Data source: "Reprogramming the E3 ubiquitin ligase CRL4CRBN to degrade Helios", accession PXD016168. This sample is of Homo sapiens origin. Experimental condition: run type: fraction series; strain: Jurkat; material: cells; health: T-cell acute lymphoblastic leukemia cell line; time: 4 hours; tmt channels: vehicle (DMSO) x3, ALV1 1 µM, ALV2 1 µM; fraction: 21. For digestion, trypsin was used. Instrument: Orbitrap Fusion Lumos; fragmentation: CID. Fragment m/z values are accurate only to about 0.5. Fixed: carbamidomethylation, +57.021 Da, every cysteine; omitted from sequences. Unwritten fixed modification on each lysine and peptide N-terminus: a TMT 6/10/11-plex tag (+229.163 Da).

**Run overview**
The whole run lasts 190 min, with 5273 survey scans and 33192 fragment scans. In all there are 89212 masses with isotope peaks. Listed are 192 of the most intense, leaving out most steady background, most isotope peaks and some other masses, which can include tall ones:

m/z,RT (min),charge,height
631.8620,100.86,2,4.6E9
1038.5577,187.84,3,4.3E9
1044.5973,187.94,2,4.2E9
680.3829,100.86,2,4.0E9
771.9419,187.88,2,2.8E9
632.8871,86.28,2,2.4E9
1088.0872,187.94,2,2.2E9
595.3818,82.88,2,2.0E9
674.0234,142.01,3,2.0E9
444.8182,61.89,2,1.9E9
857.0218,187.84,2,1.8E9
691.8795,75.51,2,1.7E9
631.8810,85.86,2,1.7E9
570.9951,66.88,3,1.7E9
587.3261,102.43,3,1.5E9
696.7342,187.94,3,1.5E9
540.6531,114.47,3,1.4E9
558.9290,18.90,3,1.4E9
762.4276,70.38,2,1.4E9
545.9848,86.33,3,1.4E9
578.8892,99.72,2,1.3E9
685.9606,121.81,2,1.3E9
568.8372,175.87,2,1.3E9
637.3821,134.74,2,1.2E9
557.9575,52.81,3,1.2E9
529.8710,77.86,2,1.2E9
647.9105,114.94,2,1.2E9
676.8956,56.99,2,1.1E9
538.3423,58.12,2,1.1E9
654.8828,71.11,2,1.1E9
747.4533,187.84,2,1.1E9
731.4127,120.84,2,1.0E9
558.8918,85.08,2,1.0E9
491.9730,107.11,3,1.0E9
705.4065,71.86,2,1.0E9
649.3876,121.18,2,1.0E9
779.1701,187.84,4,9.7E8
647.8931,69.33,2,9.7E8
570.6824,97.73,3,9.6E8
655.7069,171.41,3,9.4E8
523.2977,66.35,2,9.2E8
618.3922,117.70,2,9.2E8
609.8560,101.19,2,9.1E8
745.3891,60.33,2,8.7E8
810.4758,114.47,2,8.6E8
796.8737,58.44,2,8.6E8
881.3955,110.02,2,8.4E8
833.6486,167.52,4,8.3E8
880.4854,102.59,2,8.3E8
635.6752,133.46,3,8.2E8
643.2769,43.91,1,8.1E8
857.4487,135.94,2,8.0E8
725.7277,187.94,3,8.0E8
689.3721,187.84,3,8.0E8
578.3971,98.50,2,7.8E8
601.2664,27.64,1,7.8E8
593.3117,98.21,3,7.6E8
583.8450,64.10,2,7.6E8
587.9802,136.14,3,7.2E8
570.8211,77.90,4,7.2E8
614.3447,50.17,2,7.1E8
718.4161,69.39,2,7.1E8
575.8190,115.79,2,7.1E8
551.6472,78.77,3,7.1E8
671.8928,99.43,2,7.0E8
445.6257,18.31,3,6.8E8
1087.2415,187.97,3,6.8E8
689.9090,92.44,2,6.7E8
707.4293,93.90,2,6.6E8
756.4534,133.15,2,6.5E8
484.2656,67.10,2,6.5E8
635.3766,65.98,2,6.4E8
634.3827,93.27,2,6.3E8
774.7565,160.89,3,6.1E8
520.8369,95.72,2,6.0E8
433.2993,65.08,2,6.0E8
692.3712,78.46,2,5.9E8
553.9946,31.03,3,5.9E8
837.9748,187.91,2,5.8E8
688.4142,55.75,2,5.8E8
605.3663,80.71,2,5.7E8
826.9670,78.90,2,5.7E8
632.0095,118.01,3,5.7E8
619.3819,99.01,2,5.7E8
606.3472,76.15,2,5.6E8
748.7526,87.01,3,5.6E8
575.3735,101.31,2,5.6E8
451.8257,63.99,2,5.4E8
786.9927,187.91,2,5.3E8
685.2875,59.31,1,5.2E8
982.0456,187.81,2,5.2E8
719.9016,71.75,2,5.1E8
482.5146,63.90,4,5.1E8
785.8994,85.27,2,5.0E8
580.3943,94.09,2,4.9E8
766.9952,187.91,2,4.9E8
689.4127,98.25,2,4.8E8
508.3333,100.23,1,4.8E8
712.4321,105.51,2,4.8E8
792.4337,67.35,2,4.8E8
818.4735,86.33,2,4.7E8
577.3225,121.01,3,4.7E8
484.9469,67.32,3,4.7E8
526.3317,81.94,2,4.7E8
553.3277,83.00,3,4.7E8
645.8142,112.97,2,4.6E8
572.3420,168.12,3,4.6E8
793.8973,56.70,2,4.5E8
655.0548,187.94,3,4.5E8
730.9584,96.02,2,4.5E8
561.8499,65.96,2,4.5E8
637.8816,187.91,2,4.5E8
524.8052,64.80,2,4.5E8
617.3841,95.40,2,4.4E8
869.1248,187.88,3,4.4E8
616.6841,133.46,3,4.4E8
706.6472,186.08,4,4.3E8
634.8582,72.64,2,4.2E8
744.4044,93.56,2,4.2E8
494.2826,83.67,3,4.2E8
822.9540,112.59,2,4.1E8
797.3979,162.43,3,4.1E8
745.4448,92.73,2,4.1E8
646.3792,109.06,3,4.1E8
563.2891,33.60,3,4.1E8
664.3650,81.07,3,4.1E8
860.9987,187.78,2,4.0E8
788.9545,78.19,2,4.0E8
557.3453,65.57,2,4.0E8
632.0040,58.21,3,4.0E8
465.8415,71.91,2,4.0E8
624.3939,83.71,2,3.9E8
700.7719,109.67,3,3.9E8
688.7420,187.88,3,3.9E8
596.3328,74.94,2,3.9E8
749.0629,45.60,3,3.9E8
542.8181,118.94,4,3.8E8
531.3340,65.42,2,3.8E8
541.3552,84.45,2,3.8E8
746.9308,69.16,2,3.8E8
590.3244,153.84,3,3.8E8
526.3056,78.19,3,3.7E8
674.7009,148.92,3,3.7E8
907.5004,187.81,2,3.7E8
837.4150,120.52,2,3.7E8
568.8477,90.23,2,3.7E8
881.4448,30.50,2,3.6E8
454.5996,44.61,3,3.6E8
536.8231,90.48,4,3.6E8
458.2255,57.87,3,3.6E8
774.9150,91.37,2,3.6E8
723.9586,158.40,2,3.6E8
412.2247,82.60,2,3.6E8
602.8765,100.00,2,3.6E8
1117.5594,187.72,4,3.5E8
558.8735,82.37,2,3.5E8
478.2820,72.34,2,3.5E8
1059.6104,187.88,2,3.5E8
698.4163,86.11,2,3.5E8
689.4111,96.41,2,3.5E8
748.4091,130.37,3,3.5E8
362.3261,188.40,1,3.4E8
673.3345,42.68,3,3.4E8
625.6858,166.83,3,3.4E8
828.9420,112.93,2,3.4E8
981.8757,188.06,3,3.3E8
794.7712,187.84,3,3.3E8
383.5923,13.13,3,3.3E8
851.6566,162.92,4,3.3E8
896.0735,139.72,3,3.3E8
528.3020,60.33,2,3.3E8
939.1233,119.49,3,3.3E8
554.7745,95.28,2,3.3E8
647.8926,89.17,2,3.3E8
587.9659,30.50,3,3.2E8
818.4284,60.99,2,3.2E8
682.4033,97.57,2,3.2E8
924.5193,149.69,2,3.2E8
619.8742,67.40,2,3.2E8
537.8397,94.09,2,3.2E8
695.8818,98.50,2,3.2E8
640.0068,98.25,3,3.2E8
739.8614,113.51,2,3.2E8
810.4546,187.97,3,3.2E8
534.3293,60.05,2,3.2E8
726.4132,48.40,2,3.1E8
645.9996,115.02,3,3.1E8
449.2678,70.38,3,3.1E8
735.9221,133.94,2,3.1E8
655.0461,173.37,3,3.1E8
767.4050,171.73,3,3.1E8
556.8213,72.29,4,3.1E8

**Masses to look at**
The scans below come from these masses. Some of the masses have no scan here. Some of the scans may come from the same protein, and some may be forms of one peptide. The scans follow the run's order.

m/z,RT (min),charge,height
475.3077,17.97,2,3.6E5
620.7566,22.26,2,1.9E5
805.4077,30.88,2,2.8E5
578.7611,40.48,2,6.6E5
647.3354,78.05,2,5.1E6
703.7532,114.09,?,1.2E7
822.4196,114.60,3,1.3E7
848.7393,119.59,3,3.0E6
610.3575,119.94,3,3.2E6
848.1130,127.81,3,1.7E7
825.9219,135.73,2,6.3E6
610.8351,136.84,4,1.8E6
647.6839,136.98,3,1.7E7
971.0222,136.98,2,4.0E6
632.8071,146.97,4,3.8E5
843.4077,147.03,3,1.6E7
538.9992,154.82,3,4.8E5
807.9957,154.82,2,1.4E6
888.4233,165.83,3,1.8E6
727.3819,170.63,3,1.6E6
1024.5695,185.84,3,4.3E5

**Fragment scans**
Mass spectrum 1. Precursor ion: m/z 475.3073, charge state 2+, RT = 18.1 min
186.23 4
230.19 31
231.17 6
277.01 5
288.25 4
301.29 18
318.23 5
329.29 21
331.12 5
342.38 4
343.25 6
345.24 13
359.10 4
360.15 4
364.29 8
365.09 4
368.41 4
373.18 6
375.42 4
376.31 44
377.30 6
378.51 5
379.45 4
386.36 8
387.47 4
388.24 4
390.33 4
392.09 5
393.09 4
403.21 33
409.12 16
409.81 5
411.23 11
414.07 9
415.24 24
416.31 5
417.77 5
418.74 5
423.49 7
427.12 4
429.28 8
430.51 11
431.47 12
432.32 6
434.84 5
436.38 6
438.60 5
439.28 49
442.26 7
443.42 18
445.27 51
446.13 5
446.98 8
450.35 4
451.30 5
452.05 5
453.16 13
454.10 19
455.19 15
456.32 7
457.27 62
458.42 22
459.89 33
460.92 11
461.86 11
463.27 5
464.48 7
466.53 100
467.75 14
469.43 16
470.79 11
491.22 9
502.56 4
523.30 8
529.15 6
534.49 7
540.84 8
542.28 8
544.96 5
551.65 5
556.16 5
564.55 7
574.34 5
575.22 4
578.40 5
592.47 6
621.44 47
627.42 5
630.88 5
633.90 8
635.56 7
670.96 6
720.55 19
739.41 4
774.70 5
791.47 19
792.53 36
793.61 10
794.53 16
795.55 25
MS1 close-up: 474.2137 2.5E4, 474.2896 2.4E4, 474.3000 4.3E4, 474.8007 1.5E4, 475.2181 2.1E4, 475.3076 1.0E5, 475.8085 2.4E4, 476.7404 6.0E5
Candidate sequences: none found

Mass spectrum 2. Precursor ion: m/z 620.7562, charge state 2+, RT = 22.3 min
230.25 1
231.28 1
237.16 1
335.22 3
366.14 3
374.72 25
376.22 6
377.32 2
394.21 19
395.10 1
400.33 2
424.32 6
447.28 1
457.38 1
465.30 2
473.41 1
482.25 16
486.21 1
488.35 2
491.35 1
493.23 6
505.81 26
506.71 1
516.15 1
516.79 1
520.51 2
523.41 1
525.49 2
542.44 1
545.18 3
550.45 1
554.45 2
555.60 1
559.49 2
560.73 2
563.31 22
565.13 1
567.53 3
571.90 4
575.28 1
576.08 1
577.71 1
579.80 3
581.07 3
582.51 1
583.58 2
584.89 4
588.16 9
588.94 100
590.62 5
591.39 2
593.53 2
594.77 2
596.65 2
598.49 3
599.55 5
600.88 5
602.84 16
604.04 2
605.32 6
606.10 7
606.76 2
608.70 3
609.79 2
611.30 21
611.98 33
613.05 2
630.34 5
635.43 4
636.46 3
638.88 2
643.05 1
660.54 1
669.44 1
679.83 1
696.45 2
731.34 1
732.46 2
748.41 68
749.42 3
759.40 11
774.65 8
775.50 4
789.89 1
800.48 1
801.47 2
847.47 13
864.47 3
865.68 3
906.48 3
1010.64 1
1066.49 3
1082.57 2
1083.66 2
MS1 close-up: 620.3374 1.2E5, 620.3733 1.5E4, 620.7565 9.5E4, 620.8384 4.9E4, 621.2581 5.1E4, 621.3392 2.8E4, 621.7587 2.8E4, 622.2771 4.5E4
Candidate sequences: no peptide assigned

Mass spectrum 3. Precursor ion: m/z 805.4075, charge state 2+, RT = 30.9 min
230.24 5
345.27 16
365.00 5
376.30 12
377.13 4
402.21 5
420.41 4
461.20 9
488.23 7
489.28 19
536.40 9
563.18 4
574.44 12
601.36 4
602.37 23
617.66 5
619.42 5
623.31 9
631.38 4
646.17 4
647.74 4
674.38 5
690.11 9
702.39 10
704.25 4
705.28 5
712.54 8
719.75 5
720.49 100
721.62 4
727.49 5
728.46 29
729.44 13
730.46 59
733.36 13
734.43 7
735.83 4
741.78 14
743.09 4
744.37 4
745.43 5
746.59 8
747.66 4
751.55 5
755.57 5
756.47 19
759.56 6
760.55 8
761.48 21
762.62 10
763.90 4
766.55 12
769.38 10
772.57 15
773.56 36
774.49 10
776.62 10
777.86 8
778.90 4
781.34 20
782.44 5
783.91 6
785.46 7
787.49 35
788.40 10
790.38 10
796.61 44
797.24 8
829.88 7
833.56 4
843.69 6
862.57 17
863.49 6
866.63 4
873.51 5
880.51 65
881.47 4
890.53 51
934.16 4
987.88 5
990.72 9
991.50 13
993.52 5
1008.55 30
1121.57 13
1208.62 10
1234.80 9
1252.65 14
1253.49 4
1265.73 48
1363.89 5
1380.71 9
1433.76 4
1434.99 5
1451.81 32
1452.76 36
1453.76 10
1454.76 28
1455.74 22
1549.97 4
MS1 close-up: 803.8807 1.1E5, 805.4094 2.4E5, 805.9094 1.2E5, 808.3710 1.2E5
Candidate sequences:
1) DGSLQCPSCK	very strong, 99%
Source protein: Probable E3 ubiquitin-protein ligase DTX2 (DTX2, Q86UW9)
Explained peaks: 345.27 b1, 376.30 y1, 377.13 y1 isotope, 402.21 b2, 461.20 a3, 489.28 b3, 536.40 y2, 574.44 a4, 602.37 b4, 623.31 y3, 702.39 y4-H2O or a5, 712.54 b5-H2O, 720.49 y4, 721.62 y4 isotope, 730.46 b5, 796.61 prec-H2O++, 862.57 y5-H2O or a6, 873.51 b6-NH3, 880.51 y5, 881.47 y5 isotope, 890.53 b6, 991.50 y6-NH3, 1008.55 y6, 1121.57 y7, 1208.62 y8, 1265.73 y9

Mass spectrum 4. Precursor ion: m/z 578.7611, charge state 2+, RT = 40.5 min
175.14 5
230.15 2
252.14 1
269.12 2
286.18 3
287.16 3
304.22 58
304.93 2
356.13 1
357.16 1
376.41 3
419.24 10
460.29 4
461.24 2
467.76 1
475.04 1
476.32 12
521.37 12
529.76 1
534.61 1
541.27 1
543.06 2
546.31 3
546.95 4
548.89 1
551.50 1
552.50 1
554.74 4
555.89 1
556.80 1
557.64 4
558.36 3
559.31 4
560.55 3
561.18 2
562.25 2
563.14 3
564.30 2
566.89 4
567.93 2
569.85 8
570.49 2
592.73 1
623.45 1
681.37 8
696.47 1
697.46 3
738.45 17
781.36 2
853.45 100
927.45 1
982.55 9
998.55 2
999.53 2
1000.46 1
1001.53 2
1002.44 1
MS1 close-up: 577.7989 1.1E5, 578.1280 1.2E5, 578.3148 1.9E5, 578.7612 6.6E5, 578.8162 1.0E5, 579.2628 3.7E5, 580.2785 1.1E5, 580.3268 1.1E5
Candidate sequences:
1) MDFDDER	very strong, 99%
Source protein: Centrosomal P4.1-associated protein (CPAP, Q9HC77)
Explained peaks: 175.14 y1, 286.18 y2-H2O, 287.16 y2-NH3, 304.22 y2, 419.24 y3, 476.32 b2, 569.85 prec-H2O++, 681.37 y5, 738.45 b4, 853.45 b5, 982.55 b6

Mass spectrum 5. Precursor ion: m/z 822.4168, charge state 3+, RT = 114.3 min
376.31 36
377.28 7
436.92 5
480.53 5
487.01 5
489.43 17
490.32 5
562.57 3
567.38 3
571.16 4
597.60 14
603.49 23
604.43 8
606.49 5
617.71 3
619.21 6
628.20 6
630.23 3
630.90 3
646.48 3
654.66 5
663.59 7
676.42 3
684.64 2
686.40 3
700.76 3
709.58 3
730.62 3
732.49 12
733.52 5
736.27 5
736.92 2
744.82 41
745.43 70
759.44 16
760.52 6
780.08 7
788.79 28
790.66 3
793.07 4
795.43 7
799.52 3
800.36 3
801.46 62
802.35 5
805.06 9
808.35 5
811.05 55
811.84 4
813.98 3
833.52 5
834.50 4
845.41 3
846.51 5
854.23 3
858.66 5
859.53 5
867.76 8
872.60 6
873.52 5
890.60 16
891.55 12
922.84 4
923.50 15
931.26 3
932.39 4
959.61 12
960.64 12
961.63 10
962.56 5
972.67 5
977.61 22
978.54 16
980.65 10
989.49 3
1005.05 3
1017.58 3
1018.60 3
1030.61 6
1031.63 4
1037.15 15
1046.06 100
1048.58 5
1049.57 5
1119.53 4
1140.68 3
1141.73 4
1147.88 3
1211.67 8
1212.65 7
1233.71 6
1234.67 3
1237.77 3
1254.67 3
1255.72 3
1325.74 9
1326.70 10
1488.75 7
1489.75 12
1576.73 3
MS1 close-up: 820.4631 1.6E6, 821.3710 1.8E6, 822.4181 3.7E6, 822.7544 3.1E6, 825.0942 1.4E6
Candidate sequences:
1) VDTTLSDSYNYSGTENLK	very strong, 99%
Source protein: Zinc finger FYVE domain-containing protein 16 (ZFYVE16, Q7Z3T8)
Explained peaks: 376.31 y1, 377.28 y1 isotope, 489.43 y2, 490.32 y2 isotope, 597.60 b9-H2O++, 603.49 y3, 604.43 y3 isotope, 646.48 b4, 709.58 y10++, 732.49 y4, 733.52 y4 isotope, 744.82 b11++, 759.44 b5, 760.52 b5 isotope, 788.79 b12++, 801.46 y12-H2O++, 833.52 y5, 846.51 b6, 867.76 b14++, 872.60 y6-H2O, 890.60 y6, 959.61 y7-H2O, 977.61 y7, 978.54 y7 isotope, 1030.61 b8-H2O, 1031.63 b8-H2O isotope, 1048.58 b8, 1140.68 y8, 1211.67 b9, 1212.65 b9 isotope, 1254.67 y9, 1325.74 b10, 1488.75 b11

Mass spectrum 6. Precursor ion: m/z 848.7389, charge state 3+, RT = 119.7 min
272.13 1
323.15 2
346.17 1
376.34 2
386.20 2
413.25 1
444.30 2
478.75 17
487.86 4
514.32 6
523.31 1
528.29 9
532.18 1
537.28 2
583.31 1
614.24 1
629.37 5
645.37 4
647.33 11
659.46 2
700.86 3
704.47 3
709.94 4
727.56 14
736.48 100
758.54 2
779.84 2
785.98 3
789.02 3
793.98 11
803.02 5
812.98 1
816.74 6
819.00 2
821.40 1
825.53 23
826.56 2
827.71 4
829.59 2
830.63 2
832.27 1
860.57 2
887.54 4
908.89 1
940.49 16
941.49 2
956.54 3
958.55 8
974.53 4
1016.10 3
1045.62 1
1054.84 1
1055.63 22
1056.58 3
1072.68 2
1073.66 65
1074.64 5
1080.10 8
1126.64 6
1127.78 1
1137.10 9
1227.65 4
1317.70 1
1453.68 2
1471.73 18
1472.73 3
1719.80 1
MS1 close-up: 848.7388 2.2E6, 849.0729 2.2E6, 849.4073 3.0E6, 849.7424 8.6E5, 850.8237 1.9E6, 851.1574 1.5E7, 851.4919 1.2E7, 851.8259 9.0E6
Candidate sequences:
1) HYDLESVPM(+15.99)TWDPVDQNPR	very strong, 99%
Source protein: Helicase MOV-10 (MOV10, Q9HCE1)
Explained peaks: 386.20 y3, 444.30 b5++, 478.75 b6-H2O++, 487.86 b6++, 514.32 y4, 528.29 b7-H2O++, 629.37 y5, 645.37 b3, 659.46 b9++, 700.86 b10-H2O++, 709.94 b10++, 727.56 y12-H2O++, 736.48 y12++, 785.98 y13++, 793.98 b11-H2O++, 803.02 b11++, 825.53 y7, 826.56 y7 isotope, 829.59 y14++, 860.57 b12++, 887.54 b5, 940.49 y8, 941.49 y8 isotope, 956.54 b6-H2O, 958.55 b14++, 974.53 b6, 1016.10 b15++, 1055.63 b7-H2O, 1056.58 b7-H2O isotope, 1073.66 b7, 1074.64 b7 isotope, 1080.10 b16++, 1126.64 y9, 1127.78 y9 isotope, 1137.10 b17++, 1227.65 y10, 1317.70 b9, 1453.68 y12-H2O, 1471.73 y12, 1472.73 y12 isotope

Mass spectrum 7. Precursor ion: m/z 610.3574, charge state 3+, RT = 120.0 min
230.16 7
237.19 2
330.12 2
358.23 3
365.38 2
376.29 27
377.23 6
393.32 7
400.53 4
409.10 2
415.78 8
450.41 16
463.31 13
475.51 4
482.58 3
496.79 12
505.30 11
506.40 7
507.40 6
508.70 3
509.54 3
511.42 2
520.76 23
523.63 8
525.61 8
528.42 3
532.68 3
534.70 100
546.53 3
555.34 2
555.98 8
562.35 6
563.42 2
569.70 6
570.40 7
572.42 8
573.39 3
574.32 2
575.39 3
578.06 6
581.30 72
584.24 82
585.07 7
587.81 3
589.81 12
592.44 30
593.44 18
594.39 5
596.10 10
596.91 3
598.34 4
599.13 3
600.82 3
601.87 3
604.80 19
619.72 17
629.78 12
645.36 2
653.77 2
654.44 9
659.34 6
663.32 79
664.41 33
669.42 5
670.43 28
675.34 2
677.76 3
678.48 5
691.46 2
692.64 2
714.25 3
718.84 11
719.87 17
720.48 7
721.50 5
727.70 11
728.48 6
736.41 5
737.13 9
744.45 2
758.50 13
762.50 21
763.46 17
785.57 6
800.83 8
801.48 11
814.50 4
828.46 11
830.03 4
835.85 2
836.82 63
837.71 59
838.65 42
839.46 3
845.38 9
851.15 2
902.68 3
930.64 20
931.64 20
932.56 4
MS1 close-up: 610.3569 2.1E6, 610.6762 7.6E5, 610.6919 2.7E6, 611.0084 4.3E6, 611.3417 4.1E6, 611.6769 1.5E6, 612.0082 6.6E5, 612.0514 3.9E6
Candidate sequences:
1) EFLTPLHVASEK	very strong, 99%
Source protein: Poly [ADP-ribose] polymerase tankyrase-2 (TNKS2, Q9H2K2)
Explained peaks: 376.29 y1, 377.23 y1 isotope, 450.41 y6++, 505.30 y2, 525.61 b7-H2O++, 534.70 b7++, 555.34 y8++, 584.24 b8++, 592.44 y3, 619.72 b9++, 663.32 y4 or b10++, 720.48 b4, 727.70 b11++, 744.45 y5-H2O, 762.50 y5, 930.64 b6

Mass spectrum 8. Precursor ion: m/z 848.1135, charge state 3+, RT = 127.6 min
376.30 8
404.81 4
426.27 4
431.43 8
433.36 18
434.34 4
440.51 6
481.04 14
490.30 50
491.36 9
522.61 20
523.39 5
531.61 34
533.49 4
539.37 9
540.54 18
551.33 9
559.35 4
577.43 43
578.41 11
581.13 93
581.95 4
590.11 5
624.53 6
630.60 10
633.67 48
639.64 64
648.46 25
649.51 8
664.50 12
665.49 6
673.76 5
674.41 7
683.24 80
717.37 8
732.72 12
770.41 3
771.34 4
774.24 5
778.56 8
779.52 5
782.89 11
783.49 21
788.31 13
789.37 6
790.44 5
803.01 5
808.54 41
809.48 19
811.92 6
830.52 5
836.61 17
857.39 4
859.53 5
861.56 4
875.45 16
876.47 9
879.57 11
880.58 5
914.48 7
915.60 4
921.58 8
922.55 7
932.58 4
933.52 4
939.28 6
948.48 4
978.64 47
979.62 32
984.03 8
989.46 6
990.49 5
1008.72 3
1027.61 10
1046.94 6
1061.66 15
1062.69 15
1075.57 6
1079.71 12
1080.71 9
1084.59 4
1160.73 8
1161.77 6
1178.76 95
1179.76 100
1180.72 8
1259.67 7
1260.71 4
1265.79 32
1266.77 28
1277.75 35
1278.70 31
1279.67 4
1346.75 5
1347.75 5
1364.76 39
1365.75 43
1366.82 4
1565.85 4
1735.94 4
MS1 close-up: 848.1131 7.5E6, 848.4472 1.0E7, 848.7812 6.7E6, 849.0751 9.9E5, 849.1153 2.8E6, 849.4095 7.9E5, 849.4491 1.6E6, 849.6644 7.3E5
Candidate sequences:
1) TGYLNTVTVSPDGSLCASGGK	very strong, 99%
Source protein: Small ribosomal subunit protein RACK1 (RACK1, P63244)
Explained peaks: 376.30 y1, 404.81 y6++, 433.36 y2, 434.34 y2 isotope, 490.30 y3, 491.36 y3 isotope, 540.54 b8++, 551.33 b3, 559.35 y4-H2O, 577.43 y4, 578.41 y4 isotope, 624.53 b10-H2O++, 630.60 y11-H2O++ or y5-H2O, 633.67 b10++, 639.64 y11++, 648.46 y5, 649.51 y5 isotope, 664.50 b4, 665.49 b4 isotope, 683.24 y12++, 732.72 y13++, 778.56 b5, 779.52 b5 isotope, 782.89 y14++, 808.54 y6, 809.48 y6 isotope, 861.56 b6-H2O, 879.57 b6, 880.58 b6 isotope, 921.58 y7, 978.64 b7, 979.62 b7 isotope, 1008.72 y8, 1061.66 b8-H2O, 1079.71 b8, 1080.71 b8 isotope, 1160.73 b9-H2O, 1178.76 b9, 1259.67 y11-H2O, 1265.79 b10, 1266.77 b10 isotope, 1277.75 y11, 1278.70 y11 isotope, 1346.75 y12-H2O, 1347.75 y12-NH3, 1364.76 y12

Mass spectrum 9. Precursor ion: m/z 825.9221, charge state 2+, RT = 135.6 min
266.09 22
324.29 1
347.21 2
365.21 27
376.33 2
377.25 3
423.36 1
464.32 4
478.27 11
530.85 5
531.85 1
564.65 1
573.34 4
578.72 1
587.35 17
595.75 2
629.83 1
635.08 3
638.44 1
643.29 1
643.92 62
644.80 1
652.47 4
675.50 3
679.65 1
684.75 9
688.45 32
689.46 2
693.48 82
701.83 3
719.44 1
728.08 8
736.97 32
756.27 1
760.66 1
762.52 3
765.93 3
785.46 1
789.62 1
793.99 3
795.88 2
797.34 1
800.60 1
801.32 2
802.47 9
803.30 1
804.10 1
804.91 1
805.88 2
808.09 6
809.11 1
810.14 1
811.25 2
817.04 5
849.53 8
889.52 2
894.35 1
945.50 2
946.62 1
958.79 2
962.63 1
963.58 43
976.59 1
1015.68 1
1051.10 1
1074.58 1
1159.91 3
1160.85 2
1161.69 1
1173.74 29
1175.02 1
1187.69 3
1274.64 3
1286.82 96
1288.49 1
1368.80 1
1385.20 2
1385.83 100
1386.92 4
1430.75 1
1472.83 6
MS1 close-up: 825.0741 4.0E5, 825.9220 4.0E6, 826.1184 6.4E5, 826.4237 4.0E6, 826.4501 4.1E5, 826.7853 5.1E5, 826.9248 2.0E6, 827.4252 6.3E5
Candidate sequences:
1) FSPNSSNPIIVSC	very strong, 99%
Source protein: Small ribosomal subunit protein RACK1 (RACK1, P63244)
Explained peaks: 266.09 y2, 347.21 y3-H2O, 365.21 y3, 377.25 b1, 464.32 b2, 478.27 y4, 573.34 y5-H2O, 675.50 b4, 688.45 y6, 689.46 y6 isotope, 762.52 b5, 802.47 y7, 803.30 y7 isotope, 817.04 prec-H2O++, 849.53 b6, 963.58 b7, 1173.74 b9, 1187.69 y11, 1274.64 y12, 1286.82 b10, 1385.83 b11, 1386.92 b11 isotope, 1472.83 b12

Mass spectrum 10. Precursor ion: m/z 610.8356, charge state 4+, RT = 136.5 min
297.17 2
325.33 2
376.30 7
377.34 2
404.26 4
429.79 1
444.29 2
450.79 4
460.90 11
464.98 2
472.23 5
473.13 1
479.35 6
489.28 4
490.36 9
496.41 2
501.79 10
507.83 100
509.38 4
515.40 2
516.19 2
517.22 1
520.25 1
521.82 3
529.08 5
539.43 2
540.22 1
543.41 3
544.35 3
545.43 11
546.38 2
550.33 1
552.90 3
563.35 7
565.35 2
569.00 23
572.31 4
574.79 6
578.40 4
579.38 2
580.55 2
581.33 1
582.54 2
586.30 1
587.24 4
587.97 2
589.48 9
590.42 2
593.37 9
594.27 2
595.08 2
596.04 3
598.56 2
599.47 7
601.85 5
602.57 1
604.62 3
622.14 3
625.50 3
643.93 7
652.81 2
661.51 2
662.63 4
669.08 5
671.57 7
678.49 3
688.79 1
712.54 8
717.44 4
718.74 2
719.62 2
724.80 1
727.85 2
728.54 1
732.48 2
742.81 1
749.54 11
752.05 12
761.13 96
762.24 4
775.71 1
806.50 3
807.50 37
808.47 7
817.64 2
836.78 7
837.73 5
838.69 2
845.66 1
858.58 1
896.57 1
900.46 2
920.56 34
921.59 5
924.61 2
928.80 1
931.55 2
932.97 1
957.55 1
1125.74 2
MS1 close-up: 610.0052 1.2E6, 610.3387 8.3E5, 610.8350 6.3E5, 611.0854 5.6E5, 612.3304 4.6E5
Candidate sequences:
1) LDGYELPSSLPPHLVPPSHR	very strong, 99%
Source protein: EH domain-containing protein 4 (EHD4, Q9H223)
Explained peaks: 460.90 b6++, 501.79 y14-H2O+++, 507.83 y14+++, 545.43 y15+++, 569.00 y10++, 593.37 y5, 594.27 y5 isotope, 625.50 y11++, 669.08 y12++, 678.49 b4, 712.54 y13++, 752.05 y14-H2O++, 761.13 y14++, 807.50 b5, 808.47 b5 isotope, 817.64 y15++, 920.56 b6, 921.59 b6 isotope

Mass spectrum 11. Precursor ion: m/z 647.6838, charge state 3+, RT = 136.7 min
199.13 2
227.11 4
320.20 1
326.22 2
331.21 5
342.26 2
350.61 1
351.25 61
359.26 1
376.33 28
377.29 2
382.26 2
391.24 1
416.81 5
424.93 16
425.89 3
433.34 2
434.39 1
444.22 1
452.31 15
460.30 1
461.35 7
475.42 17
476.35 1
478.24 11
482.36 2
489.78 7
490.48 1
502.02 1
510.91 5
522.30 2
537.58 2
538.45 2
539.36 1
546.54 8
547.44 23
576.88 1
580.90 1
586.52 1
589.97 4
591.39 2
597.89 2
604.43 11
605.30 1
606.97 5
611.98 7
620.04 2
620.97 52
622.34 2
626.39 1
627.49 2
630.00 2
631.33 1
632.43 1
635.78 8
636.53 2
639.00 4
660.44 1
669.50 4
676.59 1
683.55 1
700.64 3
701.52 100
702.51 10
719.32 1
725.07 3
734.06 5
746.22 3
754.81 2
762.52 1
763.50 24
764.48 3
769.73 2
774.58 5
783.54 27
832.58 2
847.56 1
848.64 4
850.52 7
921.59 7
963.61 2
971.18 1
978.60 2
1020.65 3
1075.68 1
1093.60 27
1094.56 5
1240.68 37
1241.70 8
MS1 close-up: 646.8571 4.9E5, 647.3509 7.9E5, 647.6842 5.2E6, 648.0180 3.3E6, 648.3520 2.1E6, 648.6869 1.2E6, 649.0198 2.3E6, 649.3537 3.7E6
Candidate sequences:
1) EYQISAGDFPEVK	very strong, 99%
Source protein: EH domain-containing protein 4 (EHD4, Q9H223)
Explained peaks: 331.21 a1, 351.25 y4++, 376.33 y1, 377.29 y1 isotope, 424.93 y5++, 452.31 b6-H2O++, 461.35 b6++, 475.42 y2, 476.35 y2 isotope, 510.91 y7++, 522.30 b2, 546.54 y8++, 547.44 b8++, 589.97 y9++, 604.43 y3, 605.30 y3 isotope, 611.98 b9-H2O++, 620.97 b9++, 669.50 b10++, 701.52 y4, 702.51 y4 isotope, 725.07 b11-H2O++, 734.06 b11++, 763.50 b4, 764.48 b4 isotope, 774.58 b12-H2O++, 832.58 b5-H2O, 848.64 y5, 850.52 b5, 921.59 b6, 963.61 y6, 978.60 b7, 1020.65 y7, 1093.60 b8, 1094.56 b8 isotope, 1240.68 b9, 1241.70 b9 isotope

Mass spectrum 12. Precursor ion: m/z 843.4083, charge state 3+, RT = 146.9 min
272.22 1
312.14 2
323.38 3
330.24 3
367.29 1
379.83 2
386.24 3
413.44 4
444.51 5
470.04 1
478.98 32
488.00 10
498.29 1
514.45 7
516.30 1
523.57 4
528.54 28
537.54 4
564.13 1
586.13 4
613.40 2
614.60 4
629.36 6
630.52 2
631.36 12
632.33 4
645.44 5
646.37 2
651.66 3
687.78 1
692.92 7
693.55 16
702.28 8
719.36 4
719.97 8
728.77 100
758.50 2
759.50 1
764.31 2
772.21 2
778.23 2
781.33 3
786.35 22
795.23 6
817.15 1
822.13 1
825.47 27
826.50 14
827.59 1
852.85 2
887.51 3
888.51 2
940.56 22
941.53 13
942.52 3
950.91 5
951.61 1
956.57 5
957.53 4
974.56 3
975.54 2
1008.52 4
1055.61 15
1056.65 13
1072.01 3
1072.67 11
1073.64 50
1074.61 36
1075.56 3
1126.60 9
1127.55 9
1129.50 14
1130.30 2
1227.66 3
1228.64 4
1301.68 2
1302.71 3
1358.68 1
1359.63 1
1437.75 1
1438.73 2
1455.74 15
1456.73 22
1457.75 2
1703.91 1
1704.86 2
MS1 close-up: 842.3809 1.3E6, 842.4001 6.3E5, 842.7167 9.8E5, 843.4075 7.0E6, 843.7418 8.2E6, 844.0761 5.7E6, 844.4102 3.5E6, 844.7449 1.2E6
Against scan 6, this peptide measures about 15.99 Da lighter. Shared peaks include scan 6's b7, y3, y4, y5, y7, y8, y9 and y10. Moved by the same mass, divided by the ion's charge: that scan's b9 to 1301.68, b9++ to 651.66, b11++ to 795.23, b16++ to 1072.01, b17++ to 1129.50.
Candidate sequences:
1) HYDLESVPMTWDPVDQNPR	very strong, 99%
Source protein: Helicase MOV-10 (MOV10, Q9HCE1)
Explained peaks: 272.22 y2, 323.38 b3++, 367.29 b1, 379.83 b4++, 386.24 y3, 413.44 y7++, 444.51 b5++, 478.98 b6-H2O++, 488.00 b6++, 514.45 y4, 528.54 b7-H2O++, 537.54 b7++, 586.13 b8++, 614.60 y10++, 629.36 y5, 630.52 y5 isotope, 645.44 b3, 646.37 b3 isotope, 651.66 b9++, 692.92 b10-H2O++, 728.77 y12++, 758.50 b4, 778.23 y13++, 786.35 b11-H2O++ or b11-NH3++, 795.23 b11++, 825.47 y7, 826.50 y7 isotope, 887.51 b5, 888.51 b5 isotope, 940.56 y8, 941.53 y8 isotope, 956.57 b6-H2O, 957.53 b6-H2O isotope, 974.56 b6, 975.54 b6 isotope, 1055.61 b7-H2O, 1072.01 b16++, 1073.64 b7, 1074.61 b7 isotope, 1126.60 y9, 1129.50 b17++, 1227.66 y10, 1301.68 b9, 1358.68 y11, 1438.73 y12-NH3, 1455.74 y12, 1703.91 b12

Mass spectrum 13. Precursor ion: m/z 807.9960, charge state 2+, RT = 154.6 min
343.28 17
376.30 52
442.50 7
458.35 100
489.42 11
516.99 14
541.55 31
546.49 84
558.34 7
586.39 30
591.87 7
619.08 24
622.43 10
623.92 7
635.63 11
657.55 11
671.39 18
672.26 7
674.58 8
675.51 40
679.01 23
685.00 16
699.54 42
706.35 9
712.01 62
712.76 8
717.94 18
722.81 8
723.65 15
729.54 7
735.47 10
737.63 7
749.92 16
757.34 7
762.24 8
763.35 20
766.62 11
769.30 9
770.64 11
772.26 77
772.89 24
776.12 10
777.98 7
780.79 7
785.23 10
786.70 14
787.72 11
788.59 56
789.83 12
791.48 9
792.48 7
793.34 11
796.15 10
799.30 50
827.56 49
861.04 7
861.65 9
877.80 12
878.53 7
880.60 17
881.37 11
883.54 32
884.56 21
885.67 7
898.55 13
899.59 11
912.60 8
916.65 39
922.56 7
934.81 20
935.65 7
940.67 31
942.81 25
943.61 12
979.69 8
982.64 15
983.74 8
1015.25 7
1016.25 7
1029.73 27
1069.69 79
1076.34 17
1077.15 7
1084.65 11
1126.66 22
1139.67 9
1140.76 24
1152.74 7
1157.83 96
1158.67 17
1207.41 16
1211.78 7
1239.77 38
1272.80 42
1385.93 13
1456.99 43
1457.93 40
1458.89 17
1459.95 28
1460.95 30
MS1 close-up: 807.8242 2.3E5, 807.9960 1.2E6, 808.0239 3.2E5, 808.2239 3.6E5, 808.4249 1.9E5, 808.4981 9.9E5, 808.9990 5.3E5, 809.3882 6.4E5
Candidate sequences:
1) LDQLQLEGLK	very strong, 99%
Source protein: Calcium-independent phospholipase A2-gamma (PNPLA8, Q9NP80)
Explained peaks: 343.28 b1, 376.30 y1, 458.35 b2, 489.42 y2, 546.49 y3, 558.34 a3, 586.39 b3, 675.51 y4, 699.54 b4, 788.59 y5, 799.30 prec-H2O++, 827.56 b5, 912.60 a6, 916.65 y6, 922.56 b6-H2O, 940.67 b6, 1029.73 y7, 1069.69 b7, 1126.66 b8, 1140.76 y8-NH3, 1157.83 y8, 1158.67 y8 isotope, 1211.78 a9, 1239.77 b9, 1272.80 y9

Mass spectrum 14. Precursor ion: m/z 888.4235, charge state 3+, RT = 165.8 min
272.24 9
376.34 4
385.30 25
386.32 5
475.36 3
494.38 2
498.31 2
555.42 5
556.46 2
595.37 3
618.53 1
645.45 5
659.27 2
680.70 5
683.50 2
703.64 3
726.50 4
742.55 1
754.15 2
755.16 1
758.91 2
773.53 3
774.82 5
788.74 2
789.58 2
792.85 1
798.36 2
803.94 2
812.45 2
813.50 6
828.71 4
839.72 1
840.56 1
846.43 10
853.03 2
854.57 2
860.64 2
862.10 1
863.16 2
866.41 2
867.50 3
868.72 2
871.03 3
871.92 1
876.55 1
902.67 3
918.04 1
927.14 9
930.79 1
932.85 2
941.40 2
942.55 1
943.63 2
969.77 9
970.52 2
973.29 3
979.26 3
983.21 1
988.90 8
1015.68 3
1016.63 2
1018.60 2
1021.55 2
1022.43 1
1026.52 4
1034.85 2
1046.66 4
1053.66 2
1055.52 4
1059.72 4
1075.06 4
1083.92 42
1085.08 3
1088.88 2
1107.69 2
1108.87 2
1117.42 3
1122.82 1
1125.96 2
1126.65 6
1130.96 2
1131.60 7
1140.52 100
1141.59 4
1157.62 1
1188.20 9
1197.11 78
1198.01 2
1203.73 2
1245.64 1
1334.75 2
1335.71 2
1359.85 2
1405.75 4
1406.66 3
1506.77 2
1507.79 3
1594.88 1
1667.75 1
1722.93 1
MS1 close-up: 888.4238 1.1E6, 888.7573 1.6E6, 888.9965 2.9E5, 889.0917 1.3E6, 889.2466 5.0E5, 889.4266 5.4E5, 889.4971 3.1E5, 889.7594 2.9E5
Candidate sequences:
1) TYTMGTGFDMATSEEEQGIIPR	very strong, 99%
Source protein: Kinesin-like protein KIF21B (KIF21B, O75037)
Explained peaks: 272.24 y2, 385.30 y3, 386.32 y3 isotope, 555.42 y5, 556.46 y5 isotope, 595.37 b3, 683.50 y6, 726.50 b4, 812.45 y7, 969.77 y18++, 1083.92 b18++, 1334.75 b10, 1335.71 b10 isotope, 1405.75 b11, 1406.66 b11 isotope, 1506.77 b12

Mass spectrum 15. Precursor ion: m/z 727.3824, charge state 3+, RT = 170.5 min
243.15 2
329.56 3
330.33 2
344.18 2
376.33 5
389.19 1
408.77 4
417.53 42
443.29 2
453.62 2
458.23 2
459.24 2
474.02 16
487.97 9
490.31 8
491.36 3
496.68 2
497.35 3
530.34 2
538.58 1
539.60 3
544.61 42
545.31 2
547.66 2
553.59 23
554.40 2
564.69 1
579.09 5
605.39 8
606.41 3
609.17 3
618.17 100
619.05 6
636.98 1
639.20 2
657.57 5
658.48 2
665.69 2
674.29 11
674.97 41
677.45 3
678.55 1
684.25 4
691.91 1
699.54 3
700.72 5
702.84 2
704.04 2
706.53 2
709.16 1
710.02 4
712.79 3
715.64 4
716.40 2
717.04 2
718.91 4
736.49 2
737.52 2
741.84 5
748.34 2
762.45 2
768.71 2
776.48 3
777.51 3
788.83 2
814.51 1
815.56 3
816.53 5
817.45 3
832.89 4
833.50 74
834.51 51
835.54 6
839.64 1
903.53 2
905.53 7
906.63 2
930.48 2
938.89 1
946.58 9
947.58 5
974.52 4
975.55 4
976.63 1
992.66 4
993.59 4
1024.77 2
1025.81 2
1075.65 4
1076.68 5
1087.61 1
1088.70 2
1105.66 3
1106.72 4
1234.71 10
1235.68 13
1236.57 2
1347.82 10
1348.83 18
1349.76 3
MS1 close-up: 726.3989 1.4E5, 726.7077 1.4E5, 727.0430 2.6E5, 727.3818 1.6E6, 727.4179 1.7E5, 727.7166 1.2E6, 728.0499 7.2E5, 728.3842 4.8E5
Candidate sequences:
1) GGFGEVESIELPMDNK	very strong, 99%
Source protein: Heterogeneous nuclear ribonucleoprotein D0 (HNRNPD, Q14103)
Explained peaks: 376.33 y1, 417.53 y5++, 474.02 y6++, 487.97 b8-H2O++, 490.31 y2, 530.34 b4-H2O, 544.61 b9-H2O++, 553.59 b9++, 605.39 y3, 606.41 y3 isotope, 618.17 b10++, 674.29 b11++, 677.45 b5, 678.55 b5 isotope, 736.49 y4, 776.48 b6, 815.56 y5-H2O, 833.50 y5, 834.51 y5 isotope, 905.53 b7, 906.63 b7 isotope, 946.58 y6, 974.52 b8-H2O, 992.66 b8, 1075.65 y7, 1105.66 b9, 1234.71 b10, 1347.82 b11

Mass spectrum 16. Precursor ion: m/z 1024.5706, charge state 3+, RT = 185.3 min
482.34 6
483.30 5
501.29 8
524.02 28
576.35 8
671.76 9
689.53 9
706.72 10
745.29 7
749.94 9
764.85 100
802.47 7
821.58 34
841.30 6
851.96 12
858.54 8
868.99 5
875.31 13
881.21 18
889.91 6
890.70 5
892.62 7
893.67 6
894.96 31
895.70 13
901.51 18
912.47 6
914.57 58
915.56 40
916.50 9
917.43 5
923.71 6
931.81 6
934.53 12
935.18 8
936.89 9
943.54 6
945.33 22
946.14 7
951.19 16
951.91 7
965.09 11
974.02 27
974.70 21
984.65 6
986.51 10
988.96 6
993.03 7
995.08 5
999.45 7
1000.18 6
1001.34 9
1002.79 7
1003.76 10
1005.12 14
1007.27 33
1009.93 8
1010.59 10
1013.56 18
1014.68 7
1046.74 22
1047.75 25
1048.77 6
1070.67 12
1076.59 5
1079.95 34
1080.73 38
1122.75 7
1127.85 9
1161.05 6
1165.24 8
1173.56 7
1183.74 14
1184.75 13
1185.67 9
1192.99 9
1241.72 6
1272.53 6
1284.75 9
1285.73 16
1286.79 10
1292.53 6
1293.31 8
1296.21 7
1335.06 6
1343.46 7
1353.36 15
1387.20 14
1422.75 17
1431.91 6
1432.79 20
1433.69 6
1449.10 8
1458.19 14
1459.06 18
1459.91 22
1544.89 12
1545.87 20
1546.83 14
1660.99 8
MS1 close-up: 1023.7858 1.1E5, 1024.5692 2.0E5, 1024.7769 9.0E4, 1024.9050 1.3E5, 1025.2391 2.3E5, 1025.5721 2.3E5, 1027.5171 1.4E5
Candidate sequences:
1) ASTSLKPPTADLFTGVLPNGYNPPR	very strong, 99%
Source protein: Lysosomal alpha-mannosidase (MAN2B1, O00754)
Explained peaks: 524.02 b6++, 576.35 b4, 689.53 b5, 764.85 b11++, 894.96 b13++, 895.70 y23+++, 914.57 y8, 915.56 y8 isotope, 945.33 b14++, 974.02 b15++, 1010.59 y9-NH3, 1013.56 y19++, 1046.74 b6, 1070.67 b17-H2O++, 1079.95 b17++, 1183.74 y11, 1184.75 y11 isotope, 1284.75 y12, 1292.53 y22++, 1431.91 y13, 1544.89 y14

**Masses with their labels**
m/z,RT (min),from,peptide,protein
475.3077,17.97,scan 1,no label,-
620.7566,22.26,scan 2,no label,-
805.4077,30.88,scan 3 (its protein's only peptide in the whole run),DGSLQCPSCK,DTX2 (rests on one peptide)
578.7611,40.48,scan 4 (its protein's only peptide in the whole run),MDFDDER,CPAP (rests on one peptide)
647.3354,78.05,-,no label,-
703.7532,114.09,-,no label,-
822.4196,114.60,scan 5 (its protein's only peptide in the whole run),VDTTLSDSYNYSGTENLK,ZFYVE16 (rests on one peptide)
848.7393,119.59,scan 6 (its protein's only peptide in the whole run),HYDLESVPM(+15.99)TWDPVDQNPR,MOV10 (rests on one peptide)
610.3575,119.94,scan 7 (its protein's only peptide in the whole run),EFLTPLHVASEK,TNKS2 (rests on one peptide)
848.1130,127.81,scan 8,TGYLNTVTVSPDGSLCASGGK,RACK1
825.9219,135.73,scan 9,FSPNSSNPIIVSC,RACK1
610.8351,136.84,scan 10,LDGYELPSSLPPHLVPPSHR,EHD4
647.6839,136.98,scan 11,EYQISAGDFPEVK,EHD4
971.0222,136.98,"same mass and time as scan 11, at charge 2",EYQISAGDFPEVK,EHD4
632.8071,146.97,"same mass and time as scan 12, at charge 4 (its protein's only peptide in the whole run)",HYDLESVPMTWDPVDQNPR,MOV10 (rests on one peptide)
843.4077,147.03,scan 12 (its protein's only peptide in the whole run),HYDLESVPMTWDPVDQNPR,MOV10 (rests on one peptide)
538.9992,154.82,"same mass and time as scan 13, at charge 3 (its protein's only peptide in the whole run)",LDQLQLEGLK,PNPLA8 (rests on one peptide)
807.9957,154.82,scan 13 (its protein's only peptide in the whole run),LDQLQLEGLK,PNPLA8 (rests on one peptide)
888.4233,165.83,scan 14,TYTMGTGFDMATSEEEQGIIPR,KIF21B
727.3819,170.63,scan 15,GGFGEVESIELPMDNK,HNRNPD
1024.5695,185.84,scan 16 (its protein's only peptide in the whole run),ASTSLKPPTADLFTGVLPNGYNPPR,MAN2B1 (rests on one peptide)

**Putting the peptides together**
- Scans 8 and 9: 2 peptides of Small ribosomal subunit protein RACK1 (RACK1, P63244). These scans cover residues 156-168 and 192-212 of its 317 residues.
- Scans 10 and 11: 2 peptides of EH domain-containing protein 4 (EHD4, Q9H223). These scans cover residues 348-360 and 515-534 of its 541 residues.